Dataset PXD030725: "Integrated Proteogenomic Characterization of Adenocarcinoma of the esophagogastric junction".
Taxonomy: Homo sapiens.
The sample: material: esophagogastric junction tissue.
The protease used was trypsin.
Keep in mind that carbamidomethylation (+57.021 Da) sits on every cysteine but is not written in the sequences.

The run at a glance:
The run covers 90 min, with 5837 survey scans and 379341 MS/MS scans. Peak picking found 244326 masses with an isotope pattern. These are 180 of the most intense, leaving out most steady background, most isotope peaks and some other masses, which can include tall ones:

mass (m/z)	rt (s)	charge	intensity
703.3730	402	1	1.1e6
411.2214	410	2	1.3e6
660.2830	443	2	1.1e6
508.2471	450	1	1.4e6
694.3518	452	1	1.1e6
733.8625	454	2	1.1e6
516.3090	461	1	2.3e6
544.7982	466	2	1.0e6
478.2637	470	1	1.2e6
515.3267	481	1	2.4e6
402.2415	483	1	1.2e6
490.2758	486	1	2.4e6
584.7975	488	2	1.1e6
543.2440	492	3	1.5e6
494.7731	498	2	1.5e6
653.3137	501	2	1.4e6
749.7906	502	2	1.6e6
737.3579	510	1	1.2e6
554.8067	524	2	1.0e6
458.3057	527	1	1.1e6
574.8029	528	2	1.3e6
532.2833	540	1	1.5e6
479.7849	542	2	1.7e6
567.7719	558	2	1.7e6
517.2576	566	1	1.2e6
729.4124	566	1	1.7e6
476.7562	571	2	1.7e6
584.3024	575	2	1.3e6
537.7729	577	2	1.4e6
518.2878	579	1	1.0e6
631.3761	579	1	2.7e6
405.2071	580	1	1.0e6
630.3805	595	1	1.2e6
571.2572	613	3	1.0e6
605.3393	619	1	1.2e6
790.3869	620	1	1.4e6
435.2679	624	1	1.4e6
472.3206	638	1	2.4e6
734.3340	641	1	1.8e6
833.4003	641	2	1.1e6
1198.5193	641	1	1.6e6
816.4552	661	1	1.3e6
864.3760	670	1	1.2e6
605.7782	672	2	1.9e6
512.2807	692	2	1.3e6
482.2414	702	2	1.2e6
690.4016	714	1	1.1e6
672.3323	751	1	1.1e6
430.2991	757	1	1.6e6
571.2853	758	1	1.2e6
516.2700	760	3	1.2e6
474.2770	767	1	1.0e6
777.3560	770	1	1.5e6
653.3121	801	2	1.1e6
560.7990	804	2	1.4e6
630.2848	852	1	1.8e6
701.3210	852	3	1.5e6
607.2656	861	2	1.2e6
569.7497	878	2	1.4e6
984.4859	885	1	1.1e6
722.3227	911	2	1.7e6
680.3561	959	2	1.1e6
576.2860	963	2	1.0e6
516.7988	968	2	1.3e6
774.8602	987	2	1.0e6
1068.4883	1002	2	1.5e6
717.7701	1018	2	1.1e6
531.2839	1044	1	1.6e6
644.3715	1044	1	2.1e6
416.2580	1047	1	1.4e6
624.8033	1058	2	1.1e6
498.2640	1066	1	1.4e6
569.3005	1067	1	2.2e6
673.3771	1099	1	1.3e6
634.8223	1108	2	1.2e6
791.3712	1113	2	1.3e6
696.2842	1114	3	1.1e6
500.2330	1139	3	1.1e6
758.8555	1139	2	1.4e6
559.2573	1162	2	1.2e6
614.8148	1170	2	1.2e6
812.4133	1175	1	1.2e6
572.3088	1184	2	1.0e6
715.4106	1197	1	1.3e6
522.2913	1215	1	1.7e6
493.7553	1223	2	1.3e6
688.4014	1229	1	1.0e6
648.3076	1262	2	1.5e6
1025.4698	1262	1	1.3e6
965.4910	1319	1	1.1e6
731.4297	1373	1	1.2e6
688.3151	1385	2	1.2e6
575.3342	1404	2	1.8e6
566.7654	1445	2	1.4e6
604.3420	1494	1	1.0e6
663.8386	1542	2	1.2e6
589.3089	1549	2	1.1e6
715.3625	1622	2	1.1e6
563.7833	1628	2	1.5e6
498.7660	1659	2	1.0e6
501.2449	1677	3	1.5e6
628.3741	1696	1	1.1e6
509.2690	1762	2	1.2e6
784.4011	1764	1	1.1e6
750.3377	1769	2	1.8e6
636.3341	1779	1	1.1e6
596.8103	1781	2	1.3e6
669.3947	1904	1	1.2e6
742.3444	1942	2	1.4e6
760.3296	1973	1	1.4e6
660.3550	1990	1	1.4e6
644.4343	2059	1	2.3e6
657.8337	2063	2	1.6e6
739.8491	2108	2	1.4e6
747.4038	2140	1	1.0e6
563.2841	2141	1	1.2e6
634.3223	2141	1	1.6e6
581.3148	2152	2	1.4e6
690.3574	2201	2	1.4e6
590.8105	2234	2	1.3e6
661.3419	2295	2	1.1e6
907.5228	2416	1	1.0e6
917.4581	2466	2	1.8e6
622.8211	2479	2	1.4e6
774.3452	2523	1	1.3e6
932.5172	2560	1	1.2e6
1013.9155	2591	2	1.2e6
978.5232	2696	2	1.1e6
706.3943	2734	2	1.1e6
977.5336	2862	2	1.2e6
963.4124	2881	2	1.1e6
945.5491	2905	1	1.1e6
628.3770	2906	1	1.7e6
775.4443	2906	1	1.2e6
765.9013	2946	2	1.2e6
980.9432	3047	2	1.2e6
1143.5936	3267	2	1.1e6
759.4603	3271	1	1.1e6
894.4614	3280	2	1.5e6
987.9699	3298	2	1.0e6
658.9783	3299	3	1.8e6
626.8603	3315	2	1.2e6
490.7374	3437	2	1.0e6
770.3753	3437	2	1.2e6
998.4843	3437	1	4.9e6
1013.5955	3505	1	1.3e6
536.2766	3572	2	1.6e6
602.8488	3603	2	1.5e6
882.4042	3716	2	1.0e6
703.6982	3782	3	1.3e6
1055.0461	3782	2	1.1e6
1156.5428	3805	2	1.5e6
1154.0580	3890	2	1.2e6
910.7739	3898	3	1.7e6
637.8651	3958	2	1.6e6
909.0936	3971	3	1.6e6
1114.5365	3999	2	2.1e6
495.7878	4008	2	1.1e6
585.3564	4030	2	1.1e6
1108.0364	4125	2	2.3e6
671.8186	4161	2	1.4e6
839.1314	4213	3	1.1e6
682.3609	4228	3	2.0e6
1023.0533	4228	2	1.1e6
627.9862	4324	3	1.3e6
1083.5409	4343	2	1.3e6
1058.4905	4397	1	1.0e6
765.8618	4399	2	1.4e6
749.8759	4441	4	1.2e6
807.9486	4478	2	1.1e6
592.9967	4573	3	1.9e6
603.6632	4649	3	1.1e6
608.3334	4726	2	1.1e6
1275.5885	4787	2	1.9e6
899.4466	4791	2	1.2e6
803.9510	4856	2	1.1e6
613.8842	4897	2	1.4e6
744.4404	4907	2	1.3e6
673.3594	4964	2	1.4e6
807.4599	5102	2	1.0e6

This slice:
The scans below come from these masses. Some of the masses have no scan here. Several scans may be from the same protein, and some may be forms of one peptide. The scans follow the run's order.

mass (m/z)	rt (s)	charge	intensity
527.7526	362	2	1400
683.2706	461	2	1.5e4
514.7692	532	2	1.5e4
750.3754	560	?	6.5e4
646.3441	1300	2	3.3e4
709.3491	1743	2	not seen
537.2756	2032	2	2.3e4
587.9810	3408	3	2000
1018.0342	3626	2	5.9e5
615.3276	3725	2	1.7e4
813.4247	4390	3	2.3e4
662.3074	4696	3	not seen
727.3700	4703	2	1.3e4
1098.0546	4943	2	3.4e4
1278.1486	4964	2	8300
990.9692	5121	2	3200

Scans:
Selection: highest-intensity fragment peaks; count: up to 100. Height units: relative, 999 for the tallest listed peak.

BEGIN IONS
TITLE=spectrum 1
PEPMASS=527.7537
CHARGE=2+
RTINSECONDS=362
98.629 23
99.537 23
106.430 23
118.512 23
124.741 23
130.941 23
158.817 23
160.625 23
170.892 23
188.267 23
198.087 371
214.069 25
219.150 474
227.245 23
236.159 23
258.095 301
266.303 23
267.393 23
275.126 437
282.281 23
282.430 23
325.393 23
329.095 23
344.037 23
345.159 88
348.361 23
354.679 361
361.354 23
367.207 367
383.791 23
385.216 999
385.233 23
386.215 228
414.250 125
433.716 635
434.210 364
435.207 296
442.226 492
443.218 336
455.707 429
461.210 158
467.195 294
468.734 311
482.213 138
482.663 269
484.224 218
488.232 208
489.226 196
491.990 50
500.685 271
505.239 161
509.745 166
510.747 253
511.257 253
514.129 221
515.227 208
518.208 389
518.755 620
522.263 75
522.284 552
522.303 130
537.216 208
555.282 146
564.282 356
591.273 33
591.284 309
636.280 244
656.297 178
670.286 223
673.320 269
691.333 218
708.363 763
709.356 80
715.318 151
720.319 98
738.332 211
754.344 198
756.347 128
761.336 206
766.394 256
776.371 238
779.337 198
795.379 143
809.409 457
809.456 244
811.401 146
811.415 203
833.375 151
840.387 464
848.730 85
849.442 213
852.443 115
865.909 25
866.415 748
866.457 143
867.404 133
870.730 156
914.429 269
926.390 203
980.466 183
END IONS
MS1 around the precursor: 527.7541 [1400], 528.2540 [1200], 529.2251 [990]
Explained peaks:
385.22: y3 +HTK
522.28: y4 +H
708.36: y5 +W
354.68: y5(2+)
809.41: y6 +T
866.42: y7 +G
433.72: y7(2+)
670.29: b6
367.21: y3-H2O
691.33: y5-NH3
515.23: b5-H2O
518.76: prec-H2O(2+)
482.21: GTWH internal
Sequences that fit:
  STGTWHHTK [0.90]

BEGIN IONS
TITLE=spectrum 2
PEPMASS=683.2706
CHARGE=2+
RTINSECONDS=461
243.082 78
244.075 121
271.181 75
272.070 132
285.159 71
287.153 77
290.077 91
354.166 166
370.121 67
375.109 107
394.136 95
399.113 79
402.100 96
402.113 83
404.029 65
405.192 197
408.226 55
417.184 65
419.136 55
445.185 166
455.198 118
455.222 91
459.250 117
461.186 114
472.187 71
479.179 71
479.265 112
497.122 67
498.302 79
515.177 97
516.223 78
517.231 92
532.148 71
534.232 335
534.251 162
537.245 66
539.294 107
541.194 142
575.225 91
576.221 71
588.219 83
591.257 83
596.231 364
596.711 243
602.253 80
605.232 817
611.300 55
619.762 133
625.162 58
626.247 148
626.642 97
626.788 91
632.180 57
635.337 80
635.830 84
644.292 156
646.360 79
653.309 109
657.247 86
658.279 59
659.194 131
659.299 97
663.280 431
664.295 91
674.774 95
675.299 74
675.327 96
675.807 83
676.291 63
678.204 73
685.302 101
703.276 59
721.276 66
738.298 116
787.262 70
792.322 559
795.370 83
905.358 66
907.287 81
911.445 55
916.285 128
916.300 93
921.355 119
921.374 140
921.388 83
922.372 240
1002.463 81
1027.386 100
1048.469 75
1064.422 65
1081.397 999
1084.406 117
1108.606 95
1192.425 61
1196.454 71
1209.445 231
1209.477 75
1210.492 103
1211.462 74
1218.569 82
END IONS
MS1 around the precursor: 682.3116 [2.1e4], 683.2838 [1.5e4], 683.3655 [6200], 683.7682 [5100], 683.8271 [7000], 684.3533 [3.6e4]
Explained peaks:
405.19: y3 +EEK
534.23: y4 +E
663.28: y5 +E
792.32: y6 +E
921.37: y7 +E
461.19: y7(2+)
1081.40: y8 +C
541.19: y8(2+)
1209.45: y9 +Q
605.23: y9(2+)
285.16: b3 +GVQ
445.19: b4 +C
703.28: b6 +EE
516.22: y4-H2O
1192.43: y9-NH3
596.23: y9-H2O(2+)
596.71: y9-NH3(2+)
674.77: prec-NH3(2+)
272.07: CE-H2O internal
290.08: CE internal
Sequences that fit:
  GVQCEEEEEEK [0.99]

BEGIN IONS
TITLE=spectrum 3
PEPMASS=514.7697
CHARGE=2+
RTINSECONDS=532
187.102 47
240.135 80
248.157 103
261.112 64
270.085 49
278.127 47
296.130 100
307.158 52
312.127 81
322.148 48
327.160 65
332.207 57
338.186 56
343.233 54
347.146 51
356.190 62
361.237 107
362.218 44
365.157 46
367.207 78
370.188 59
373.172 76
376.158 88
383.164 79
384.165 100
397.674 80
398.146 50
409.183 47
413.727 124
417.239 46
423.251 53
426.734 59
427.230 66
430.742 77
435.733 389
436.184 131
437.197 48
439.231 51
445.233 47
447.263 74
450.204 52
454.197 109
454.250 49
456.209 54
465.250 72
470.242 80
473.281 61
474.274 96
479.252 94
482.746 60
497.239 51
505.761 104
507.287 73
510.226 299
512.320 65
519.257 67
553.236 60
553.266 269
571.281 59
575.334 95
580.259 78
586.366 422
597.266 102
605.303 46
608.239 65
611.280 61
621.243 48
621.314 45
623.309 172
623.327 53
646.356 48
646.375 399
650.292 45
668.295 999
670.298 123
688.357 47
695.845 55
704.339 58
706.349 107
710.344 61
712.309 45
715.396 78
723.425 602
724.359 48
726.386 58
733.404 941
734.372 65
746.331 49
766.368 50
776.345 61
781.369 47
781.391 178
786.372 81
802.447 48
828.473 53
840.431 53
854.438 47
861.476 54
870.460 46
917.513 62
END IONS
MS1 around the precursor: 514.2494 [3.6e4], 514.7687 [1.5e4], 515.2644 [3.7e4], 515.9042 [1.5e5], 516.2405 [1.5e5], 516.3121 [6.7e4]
Explained peaks:
248.16: y2 +TK
361.24: y3 +I
575.33: y5 +VD
646.38: y6 +A
733.40: y7 +S
367.21: y7(2+)
870.46: y8 +H
435.73: y8(2+)
479.25: y9(2+) +S
296.13: b3 +ASH
383.16: b4 +S
454.20: b5 +A
553.27: b6 +V
668.30: b7 +D
781.39: b8 +I
343.23: y3-H2O
715.40: y7-H2O
426.73: y8-H2O(2+)
470.24: y9-H2O(2+)
278.13: b3-H2O
365.16: b4-H2O
436.18: b5-H2O
650.29: b7-H2O
505.76: prec-H2O(2+)
312.13: SHS internal
Sequences that fit:
  ASHSAVDITK [0.99]

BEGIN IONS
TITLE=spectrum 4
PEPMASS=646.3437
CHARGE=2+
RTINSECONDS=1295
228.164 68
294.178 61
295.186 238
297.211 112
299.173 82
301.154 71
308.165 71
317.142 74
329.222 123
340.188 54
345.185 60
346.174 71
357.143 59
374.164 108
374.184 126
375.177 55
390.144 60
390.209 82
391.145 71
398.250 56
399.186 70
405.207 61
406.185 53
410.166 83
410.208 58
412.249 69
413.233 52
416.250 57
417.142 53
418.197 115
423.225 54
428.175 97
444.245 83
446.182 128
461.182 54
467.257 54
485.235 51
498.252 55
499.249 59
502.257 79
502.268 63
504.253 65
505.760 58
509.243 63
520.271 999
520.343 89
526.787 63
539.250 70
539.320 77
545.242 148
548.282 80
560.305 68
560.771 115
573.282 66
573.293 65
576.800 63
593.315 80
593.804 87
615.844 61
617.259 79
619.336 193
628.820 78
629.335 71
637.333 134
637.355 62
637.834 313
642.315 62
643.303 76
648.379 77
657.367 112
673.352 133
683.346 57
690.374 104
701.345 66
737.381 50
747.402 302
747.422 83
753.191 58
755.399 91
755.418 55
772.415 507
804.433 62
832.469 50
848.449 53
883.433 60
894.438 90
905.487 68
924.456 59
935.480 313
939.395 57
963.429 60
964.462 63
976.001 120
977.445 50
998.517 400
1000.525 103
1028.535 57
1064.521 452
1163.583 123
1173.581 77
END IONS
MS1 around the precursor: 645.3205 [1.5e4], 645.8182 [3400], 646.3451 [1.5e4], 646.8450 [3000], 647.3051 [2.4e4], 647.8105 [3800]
Explained peaks:
294.18: y2 +FK
423.23: y3 +E
520.27: y4 +P
619.34: y5 +V
690.37: y6 +A
747.40: y7 +G
848.45: y8 +T
935.48: y9 +S
1064.52: y10 +E
1163.58: y11 +V
444.25: b4
673.35: b7 +TGA
772.42: b8 +V
998.52: b10 +PE
573.29: b11(2+) +F
405.21: y3-H2O
502.27: y4-H2O
340.19: b3-NH3
755.40: b8-NH3
329.22: a3
416.25: a4
637.33: prec-H2O(2+)
637.83: prec-NH3(2+)
317.14: STGA internal
Sequences that fit:
  KVESTGAVPEFK [0.99]

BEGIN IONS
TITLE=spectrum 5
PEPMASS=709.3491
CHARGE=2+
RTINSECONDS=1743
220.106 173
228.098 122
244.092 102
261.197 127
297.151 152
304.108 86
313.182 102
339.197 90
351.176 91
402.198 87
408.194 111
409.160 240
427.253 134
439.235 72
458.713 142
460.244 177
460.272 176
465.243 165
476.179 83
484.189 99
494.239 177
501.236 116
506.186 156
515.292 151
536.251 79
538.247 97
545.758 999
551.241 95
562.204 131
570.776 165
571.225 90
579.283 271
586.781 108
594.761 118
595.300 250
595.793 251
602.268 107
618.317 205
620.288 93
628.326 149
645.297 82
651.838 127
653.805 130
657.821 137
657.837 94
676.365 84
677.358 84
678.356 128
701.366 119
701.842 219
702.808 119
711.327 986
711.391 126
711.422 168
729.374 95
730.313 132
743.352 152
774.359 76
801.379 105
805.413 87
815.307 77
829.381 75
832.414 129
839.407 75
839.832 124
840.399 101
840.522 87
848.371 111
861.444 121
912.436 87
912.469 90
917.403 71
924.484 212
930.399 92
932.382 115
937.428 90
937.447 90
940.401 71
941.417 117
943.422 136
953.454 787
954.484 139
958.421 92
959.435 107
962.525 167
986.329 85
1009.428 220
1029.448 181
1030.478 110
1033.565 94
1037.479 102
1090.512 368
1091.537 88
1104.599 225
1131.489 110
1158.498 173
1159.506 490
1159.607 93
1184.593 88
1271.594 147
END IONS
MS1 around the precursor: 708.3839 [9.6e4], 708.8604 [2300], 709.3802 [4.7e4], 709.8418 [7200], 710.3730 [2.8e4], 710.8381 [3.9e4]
Explained peaks:
460.27: y4
839.41: y7 +YSE
953.45: y8 +N
1090.51: y9 +H
545.76: y9(2+)
595.30: y10(2+) +V
651.84: y11(2+) +I
465.24: b4
579.28: b5 +N
829.38: b7 +YS
958.42: b8 +E
1029.45: b9 +A
1158.50: b10 +E
1271.59: b11 +I
586.78: y10-NH3(2+)
940.40: b8-H2O
801.38: a7
351.18: VHN internal
Sequences that fit:
  N(deam)IVHNYSEAEIK [0.99]

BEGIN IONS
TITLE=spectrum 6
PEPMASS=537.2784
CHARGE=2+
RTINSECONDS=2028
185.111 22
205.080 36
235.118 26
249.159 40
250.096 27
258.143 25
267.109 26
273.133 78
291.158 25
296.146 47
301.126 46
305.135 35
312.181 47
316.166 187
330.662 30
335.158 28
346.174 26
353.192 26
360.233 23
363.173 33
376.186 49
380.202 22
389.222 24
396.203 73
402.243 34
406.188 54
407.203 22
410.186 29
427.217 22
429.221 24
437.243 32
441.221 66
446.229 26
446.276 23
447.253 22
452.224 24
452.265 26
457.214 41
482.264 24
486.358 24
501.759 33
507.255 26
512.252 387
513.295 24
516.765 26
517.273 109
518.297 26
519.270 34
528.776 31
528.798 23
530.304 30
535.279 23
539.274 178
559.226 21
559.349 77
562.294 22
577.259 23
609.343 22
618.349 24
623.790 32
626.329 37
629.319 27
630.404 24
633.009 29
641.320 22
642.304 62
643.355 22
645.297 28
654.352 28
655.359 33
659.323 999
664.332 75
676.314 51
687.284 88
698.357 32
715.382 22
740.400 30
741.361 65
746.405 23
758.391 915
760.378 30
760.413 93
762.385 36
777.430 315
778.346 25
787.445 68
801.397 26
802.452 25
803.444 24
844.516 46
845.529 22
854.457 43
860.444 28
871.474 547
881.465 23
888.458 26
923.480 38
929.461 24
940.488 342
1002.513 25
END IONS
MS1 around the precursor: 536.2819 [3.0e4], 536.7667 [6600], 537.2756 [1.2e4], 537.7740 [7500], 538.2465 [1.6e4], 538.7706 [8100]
Explained peaks:
312.18: y2 +HR
441.22: y3 +E
512.25: y4 +A
659.32: y5 +F
758.39: y6 +V
871.47: y7 +L
1002.51: y8 +M
501.76: y8(2+)
316.17: b3 +AML
762.39: b7
641.32: y5-H2O
642.30: y5-NH3
741.36: y6-NH3
854.46: y7-NH3
528.78: prec-NH3(2+)
267.11: EH internal
Sequences that fit:
  AMLVFAEHR [0.99]

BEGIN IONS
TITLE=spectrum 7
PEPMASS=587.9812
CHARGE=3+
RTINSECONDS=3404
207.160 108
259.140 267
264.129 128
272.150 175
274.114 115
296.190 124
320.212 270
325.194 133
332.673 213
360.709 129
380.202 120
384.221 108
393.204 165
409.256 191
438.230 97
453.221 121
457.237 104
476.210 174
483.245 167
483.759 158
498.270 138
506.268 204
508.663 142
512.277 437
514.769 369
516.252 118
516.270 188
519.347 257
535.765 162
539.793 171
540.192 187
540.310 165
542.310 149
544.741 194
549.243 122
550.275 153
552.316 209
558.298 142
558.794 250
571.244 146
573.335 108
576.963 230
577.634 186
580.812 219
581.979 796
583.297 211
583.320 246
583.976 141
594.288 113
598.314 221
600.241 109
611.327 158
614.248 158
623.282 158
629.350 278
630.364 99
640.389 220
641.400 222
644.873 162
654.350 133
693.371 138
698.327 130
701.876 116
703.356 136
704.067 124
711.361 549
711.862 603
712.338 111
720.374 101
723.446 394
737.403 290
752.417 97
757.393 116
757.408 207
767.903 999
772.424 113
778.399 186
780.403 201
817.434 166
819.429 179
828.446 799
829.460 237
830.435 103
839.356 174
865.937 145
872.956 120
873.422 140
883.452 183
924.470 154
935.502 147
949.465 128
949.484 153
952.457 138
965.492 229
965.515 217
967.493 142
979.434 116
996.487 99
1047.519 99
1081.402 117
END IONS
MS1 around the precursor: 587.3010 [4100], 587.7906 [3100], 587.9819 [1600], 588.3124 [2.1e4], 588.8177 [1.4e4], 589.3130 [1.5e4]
Explained peaks:
516.27: y4
629.35: y5 +I
757.41: y6 +Q
828.45: y7 +A
965.52: y8 +H
539.79: y9(2+) +L
711.36: y12(2+) +DID
767.90: y13(2+) +L
512.28: y13(3+)
817.43: y14(2+) +V
438.23: b4-H2O
780.40: b7-NH3
558.30: b10-H2O(2+)
558.79: b10-NH3(2+)
757.39: b13-NH3(2+)
581.98: prec-H2O(3+)
711.86: y12(2+)+i
Sequences that fit:
  QVLDIDLHAQIHFGR [0.99]

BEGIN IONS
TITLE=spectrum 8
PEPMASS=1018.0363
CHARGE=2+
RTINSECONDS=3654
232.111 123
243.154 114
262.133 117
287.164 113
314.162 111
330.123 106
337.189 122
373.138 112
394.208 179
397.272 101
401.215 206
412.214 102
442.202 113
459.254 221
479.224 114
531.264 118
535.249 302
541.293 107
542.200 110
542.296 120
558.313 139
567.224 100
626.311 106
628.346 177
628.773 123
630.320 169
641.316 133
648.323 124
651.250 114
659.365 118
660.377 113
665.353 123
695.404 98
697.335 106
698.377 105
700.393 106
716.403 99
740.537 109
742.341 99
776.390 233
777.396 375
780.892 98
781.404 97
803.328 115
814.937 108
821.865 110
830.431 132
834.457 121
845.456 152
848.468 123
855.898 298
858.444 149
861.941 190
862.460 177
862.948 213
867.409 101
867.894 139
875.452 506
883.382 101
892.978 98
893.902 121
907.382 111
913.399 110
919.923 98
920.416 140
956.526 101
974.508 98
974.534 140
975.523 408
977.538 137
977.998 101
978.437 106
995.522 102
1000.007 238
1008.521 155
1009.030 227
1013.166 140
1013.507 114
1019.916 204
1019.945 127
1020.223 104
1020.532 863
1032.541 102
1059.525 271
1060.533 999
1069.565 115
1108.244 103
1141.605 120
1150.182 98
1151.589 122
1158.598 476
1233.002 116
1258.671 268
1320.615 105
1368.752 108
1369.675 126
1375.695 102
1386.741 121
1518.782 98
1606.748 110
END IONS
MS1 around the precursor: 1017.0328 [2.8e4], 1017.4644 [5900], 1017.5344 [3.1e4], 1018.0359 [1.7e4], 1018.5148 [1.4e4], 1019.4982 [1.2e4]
Explained peaks: none made
Sequences that fit: unknown

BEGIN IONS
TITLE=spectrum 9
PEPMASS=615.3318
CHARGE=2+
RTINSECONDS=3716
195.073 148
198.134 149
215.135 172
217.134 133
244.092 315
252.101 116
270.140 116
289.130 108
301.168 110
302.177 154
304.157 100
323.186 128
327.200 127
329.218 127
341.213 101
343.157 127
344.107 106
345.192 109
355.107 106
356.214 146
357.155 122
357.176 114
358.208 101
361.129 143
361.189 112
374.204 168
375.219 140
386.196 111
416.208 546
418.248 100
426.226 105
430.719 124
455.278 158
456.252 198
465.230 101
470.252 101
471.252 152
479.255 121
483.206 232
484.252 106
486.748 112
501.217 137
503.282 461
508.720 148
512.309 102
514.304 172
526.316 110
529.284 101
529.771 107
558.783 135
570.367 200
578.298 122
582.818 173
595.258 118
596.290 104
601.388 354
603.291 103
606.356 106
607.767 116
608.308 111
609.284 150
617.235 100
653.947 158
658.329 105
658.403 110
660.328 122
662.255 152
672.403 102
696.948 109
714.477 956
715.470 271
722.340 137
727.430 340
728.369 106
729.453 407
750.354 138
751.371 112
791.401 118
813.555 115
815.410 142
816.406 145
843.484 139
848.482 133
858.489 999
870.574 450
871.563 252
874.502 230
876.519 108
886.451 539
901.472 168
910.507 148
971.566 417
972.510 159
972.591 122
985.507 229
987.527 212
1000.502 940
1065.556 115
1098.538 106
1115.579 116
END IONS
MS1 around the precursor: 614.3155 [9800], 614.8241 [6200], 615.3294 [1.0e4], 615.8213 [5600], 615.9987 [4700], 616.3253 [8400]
Explained peaks:
375.22: y3 +DLK
503.28: y4 +Q
729.45: y6 +LL
858.49: y7 +E
971.57: y8 +I
501.22: b4
483.21: b4-H2O
596.29: b5-H2O
1065.56: b9-H2O
Sequences that fit:
  EEIELLQDLK [0.98]

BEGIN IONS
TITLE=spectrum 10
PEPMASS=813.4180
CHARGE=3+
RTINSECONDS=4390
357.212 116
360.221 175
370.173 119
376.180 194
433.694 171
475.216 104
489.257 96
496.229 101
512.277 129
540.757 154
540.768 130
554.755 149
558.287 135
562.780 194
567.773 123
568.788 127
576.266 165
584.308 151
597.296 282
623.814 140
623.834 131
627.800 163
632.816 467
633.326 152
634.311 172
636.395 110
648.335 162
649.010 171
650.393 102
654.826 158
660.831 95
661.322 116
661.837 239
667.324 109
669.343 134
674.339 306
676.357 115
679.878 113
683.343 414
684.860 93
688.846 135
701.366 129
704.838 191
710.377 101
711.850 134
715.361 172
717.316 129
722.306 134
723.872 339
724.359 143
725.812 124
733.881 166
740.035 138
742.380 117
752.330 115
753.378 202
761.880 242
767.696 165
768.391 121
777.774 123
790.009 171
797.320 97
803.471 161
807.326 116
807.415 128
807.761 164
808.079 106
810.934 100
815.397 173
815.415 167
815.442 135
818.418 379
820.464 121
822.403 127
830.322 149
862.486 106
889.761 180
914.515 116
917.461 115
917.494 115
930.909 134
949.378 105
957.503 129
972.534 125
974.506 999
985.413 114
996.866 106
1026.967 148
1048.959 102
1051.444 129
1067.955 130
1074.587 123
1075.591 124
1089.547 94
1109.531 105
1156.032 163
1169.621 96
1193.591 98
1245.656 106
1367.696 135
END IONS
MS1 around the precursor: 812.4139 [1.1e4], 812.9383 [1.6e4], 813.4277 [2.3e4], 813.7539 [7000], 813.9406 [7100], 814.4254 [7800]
Explained peaks:
360.22: y3 +VNK
489.26: y4 +E
818.42: y7 +TEV
917.49: y8 +V
974.51: y9 +G
1245.66: y12 +ATV
679.88: y13(2+) +L
797.32: b8
540.76: b11(2+) +IGL
1193.59: b12 +L
597.30: b12(2+)
632.82: b13(2+) +A
683.34: b14(2+) +T
1089.55: b22(2+)
475.22: b10-H2O(2+)
623.81: b13-H2O(2+)
674.34: b14-H2O(2+)
723.87: b15-H2O(2+)
807.42: prec-H2O(3+)
357.21: TVGV internal
Sequences that fit:
  GTHMGPSEIGLLATVGVTEVEVNK [0.90]

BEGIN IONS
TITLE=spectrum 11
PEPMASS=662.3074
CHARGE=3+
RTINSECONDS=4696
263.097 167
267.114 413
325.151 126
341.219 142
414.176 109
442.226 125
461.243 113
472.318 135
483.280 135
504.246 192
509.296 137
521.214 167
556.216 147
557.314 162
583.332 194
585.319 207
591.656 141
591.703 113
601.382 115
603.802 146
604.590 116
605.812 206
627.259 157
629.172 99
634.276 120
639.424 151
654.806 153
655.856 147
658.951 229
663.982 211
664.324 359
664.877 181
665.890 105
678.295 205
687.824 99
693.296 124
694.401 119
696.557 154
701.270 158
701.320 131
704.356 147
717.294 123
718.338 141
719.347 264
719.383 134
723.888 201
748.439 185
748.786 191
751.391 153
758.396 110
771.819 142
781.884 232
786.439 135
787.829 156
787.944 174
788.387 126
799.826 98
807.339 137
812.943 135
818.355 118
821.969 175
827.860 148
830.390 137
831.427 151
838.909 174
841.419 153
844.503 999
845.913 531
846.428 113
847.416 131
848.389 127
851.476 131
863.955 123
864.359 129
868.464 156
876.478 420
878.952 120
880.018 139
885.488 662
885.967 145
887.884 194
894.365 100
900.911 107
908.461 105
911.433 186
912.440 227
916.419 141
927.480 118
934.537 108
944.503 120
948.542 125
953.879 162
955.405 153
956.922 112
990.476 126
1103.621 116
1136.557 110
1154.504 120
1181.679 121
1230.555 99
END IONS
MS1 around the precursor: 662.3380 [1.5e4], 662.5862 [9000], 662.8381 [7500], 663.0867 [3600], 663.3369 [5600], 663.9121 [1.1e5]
Explained peaks:
461.24: y3 +WQK
718.34: y5 +QE
831.43: y6 +I
944.50: y7 +I
605.81: y9(2+) +HE
788.39: y12(2+) +FAF
845.91: y13(2+) +D
911.43: y14(2+) +M
521.21: b8(2+)
1154.50: b9 +I
701.32: y5-NH3
927.48: y7-NH3
894.37: b7-H2O
267.11: a2
Sequences that fit:
  YMDFAFHEIIQEWQK [0.99]

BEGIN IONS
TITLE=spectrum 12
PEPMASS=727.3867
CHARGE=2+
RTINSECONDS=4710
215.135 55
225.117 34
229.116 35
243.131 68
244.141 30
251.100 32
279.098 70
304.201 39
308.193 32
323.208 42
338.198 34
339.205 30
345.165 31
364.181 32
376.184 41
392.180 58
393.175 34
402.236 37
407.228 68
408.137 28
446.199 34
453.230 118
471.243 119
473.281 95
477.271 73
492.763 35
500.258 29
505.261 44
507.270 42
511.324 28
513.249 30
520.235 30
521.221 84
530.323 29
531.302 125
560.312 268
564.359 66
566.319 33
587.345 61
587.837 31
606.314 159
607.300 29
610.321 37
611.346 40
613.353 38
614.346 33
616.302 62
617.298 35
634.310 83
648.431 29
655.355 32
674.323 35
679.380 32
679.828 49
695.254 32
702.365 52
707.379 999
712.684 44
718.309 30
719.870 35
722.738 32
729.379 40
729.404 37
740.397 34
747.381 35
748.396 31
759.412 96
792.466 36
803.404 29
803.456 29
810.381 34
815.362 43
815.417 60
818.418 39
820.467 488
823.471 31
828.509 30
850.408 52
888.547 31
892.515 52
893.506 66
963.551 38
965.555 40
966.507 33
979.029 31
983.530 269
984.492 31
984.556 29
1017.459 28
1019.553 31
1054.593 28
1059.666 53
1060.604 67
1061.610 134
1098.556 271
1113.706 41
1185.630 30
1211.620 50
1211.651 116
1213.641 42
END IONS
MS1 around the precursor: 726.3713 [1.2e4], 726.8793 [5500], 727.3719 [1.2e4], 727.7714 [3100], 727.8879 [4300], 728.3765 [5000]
Explained peaks:
473.28: y4
560.31: y5 +S
707.38: y6 +F
820.47: y7 +I
983.53: y8 +Y
1098.56: y9 +D
1211.65: y10 +L
606.31: y10(2+)
243.13: b2 +EI
471.24: b4 +LD
634.31: b5 +Y
747.38: b6 +I
803.46: y7-NH3
966.51: y8-NH3
453.23: b4-H2O
616.30: b5-H2O
729.38: b6-H2O
229.12: LD internal
251.10: DY-CO internal
279.10: DY internal
392.18: LDY internal
505.26: ILDY internal
Sequences that fit:
  EILDYIFSGQIR [0.99]

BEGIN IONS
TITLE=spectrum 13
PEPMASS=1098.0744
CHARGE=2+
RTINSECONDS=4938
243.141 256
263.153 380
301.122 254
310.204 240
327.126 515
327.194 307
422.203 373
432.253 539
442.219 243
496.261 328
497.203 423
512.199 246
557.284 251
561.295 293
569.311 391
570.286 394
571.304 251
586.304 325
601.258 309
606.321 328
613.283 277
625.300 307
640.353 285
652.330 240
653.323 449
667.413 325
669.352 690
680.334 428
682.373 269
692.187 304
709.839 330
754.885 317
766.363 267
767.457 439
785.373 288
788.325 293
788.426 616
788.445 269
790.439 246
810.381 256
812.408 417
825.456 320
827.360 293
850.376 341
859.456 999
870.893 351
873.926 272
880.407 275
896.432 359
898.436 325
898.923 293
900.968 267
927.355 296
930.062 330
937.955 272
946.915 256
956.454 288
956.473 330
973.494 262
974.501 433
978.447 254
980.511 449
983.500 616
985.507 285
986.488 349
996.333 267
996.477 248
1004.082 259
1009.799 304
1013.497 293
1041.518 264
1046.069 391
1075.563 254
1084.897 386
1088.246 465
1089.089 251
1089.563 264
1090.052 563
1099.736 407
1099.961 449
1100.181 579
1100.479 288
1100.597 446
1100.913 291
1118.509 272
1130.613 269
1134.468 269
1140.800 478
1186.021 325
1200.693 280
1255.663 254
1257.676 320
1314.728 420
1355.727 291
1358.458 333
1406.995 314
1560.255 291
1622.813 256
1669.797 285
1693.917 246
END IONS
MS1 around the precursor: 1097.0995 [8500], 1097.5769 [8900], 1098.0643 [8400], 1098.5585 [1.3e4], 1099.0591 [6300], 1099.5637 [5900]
Explained peaks:
432.25: y4
561.30: y5 +E
788.43: y7 +LN
859.46: y8 +A
973.49: y9 +N
956.47: y18(2+)
1041.52: y20(2+) +GI
669.35: b7
754.89: y14-H2O(2+)
1622.81: y15-H2O
652.33: b7-NH3
978.45: b10-H2O
Sequences that fit:
  LGIVGDNPDDLLNALNEGISR [0.85]

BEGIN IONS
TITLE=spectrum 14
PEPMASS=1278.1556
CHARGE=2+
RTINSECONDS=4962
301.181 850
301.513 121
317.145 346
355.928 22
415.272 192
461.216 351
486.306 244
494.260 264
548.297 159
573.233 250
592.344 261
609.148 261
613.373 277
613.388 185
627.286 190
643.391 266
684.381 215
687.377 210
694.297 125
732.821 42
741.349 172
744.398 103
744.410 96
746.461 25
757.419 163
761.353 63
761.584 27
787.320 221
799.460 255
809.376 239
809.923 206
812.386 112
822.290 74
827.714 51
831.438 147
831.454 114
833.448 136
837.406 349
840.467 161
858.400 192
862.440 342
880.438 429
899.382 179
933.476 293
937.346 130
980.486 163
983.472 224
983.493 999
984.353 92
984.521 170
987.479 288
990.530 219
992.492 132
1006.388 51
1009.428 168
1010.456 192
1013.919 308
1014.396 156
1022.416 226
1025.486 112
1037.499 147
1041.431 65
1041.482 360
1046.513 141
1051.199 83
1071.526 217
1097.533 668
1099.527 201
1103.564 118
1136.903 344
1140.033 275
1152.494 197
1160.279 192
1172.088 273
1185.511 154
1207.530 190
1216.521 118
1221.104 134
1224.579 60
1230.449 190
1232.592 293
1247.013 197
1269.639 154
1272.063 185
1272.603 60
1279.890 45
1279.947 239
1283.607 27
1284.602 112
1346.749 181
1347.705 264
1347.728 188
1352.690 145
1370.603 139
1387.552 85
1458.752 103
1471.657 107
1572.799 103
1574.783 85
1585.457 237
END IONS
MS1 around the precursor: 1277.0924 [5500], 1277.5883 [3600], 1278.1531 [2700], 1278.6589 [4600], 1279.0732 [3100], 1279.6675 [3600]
Explained peaks:
301.18: y3 +PGK
757.42: y7
983.49: y9 +PE
1097.53: y10 +N
613.37: b6
744.41: b7 +M
831.44: b8 +S
1103.56: b11 +TGN
1232.59: b12 +E
1458.75: b14 +LL
1572.80: b15 +N
1269.64: prec-NH3(2+)
Sequences that fit:
  FPVVAVMSTGNELLNPEDDLLPGK [0.90]

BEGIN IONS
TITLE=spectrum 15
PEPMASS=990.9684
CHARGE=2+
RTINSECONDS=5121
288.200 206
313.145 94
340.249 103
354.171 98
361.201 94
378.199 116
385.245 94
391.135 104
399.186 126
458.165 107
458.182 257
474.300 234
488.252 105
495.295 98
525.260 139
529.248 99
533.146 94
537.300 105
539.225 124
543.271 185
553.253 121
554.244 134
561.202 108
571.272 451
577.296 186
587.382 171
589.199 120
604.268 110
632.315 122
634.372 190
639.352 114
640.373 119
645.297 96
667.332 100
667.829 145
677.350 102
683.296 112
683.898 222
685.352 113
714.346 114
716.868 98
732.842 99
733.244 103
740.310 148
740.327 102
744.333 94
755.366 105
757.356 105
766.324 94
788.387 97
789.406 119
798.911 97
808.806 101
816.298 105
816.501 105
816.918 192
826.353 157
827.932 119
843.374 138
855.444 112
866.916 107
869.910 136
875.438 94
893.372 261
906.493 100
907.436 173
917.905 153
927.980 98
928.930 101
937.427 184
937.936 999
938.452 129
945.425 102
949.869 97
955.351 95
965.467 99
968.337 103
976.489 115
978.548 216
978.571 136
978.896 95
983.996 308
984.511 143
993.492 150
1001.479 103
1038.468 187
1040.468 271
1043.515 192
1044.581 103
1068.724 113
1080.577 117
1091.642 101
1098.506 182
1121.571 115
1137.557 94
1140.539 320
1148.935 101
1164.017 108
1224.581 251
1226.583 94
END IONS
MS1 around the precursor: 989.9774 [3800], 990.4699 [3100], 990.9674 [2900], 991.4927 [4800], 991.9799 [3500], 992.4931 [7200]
Explained peaks:
577.30: y5
1038.47: y9
1137.56: y10 +V
1224.58: y11 +S
458.18: b4
571.27: b5 +I
757.36: b6 +W
604.27: y11-NH3(2+)
553.25: b5-H2O
554.24: b5-NH3
740.33: b6-NH3
Sequences that fit:
  ENVDIWSVGCIMGEMIK [0.90]

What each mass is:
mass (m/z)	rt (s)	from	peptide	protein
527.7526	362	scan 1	STGTWHHTK	GAN
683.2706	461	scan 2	GVQCEEEEEEK	GPHN
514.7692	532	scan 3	ASHSAVDITK	GPHN
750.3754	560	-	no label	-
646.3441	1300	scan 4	KVESTGAVPEFK	HSDL2
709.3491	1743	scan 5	N(deam)IVHNYSEAEIK	EPN1 (or a close relative)
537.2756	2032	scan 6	AMLVFAEHR	PRCP
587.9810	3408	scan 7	QVLDIDLHAQIHFGR	GPHN
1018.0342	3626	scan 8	no label	-
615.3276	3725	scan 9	EEIELLQDLK	PHF11
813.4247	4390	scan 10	GTHMGPSEIGLLATVGVTEVEVNK	GPHN
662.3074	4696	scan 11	YMDFAFHEIIQEWQK	AOAH
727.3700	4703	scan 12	EILDYIFSGQIR	GAN
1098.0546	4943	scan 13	LGIVGDNPDDLLNALNEGISR	GPHN
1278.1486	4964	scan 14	FPVVAVMSTGNELLNPEDDLLPGK	GPHN
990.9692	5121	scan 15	ENVDIWSVGCIMGEMIK	MAPK8

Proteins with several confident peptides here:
- Scans 1 and 12: 2 peptides of Gigaxonin (GAN, Q9H2C0). These scans cover residues 85-96 and 550-558 of its 597 residues.
- Scans 2, 3, 7, 10, 13 and 14: 6 peptides of Gephyrin (GPHN, Q9NQX3). These scans cover residues 209-219, 302-311, 474-521, 544-564 and 584-598 of its 736 residues.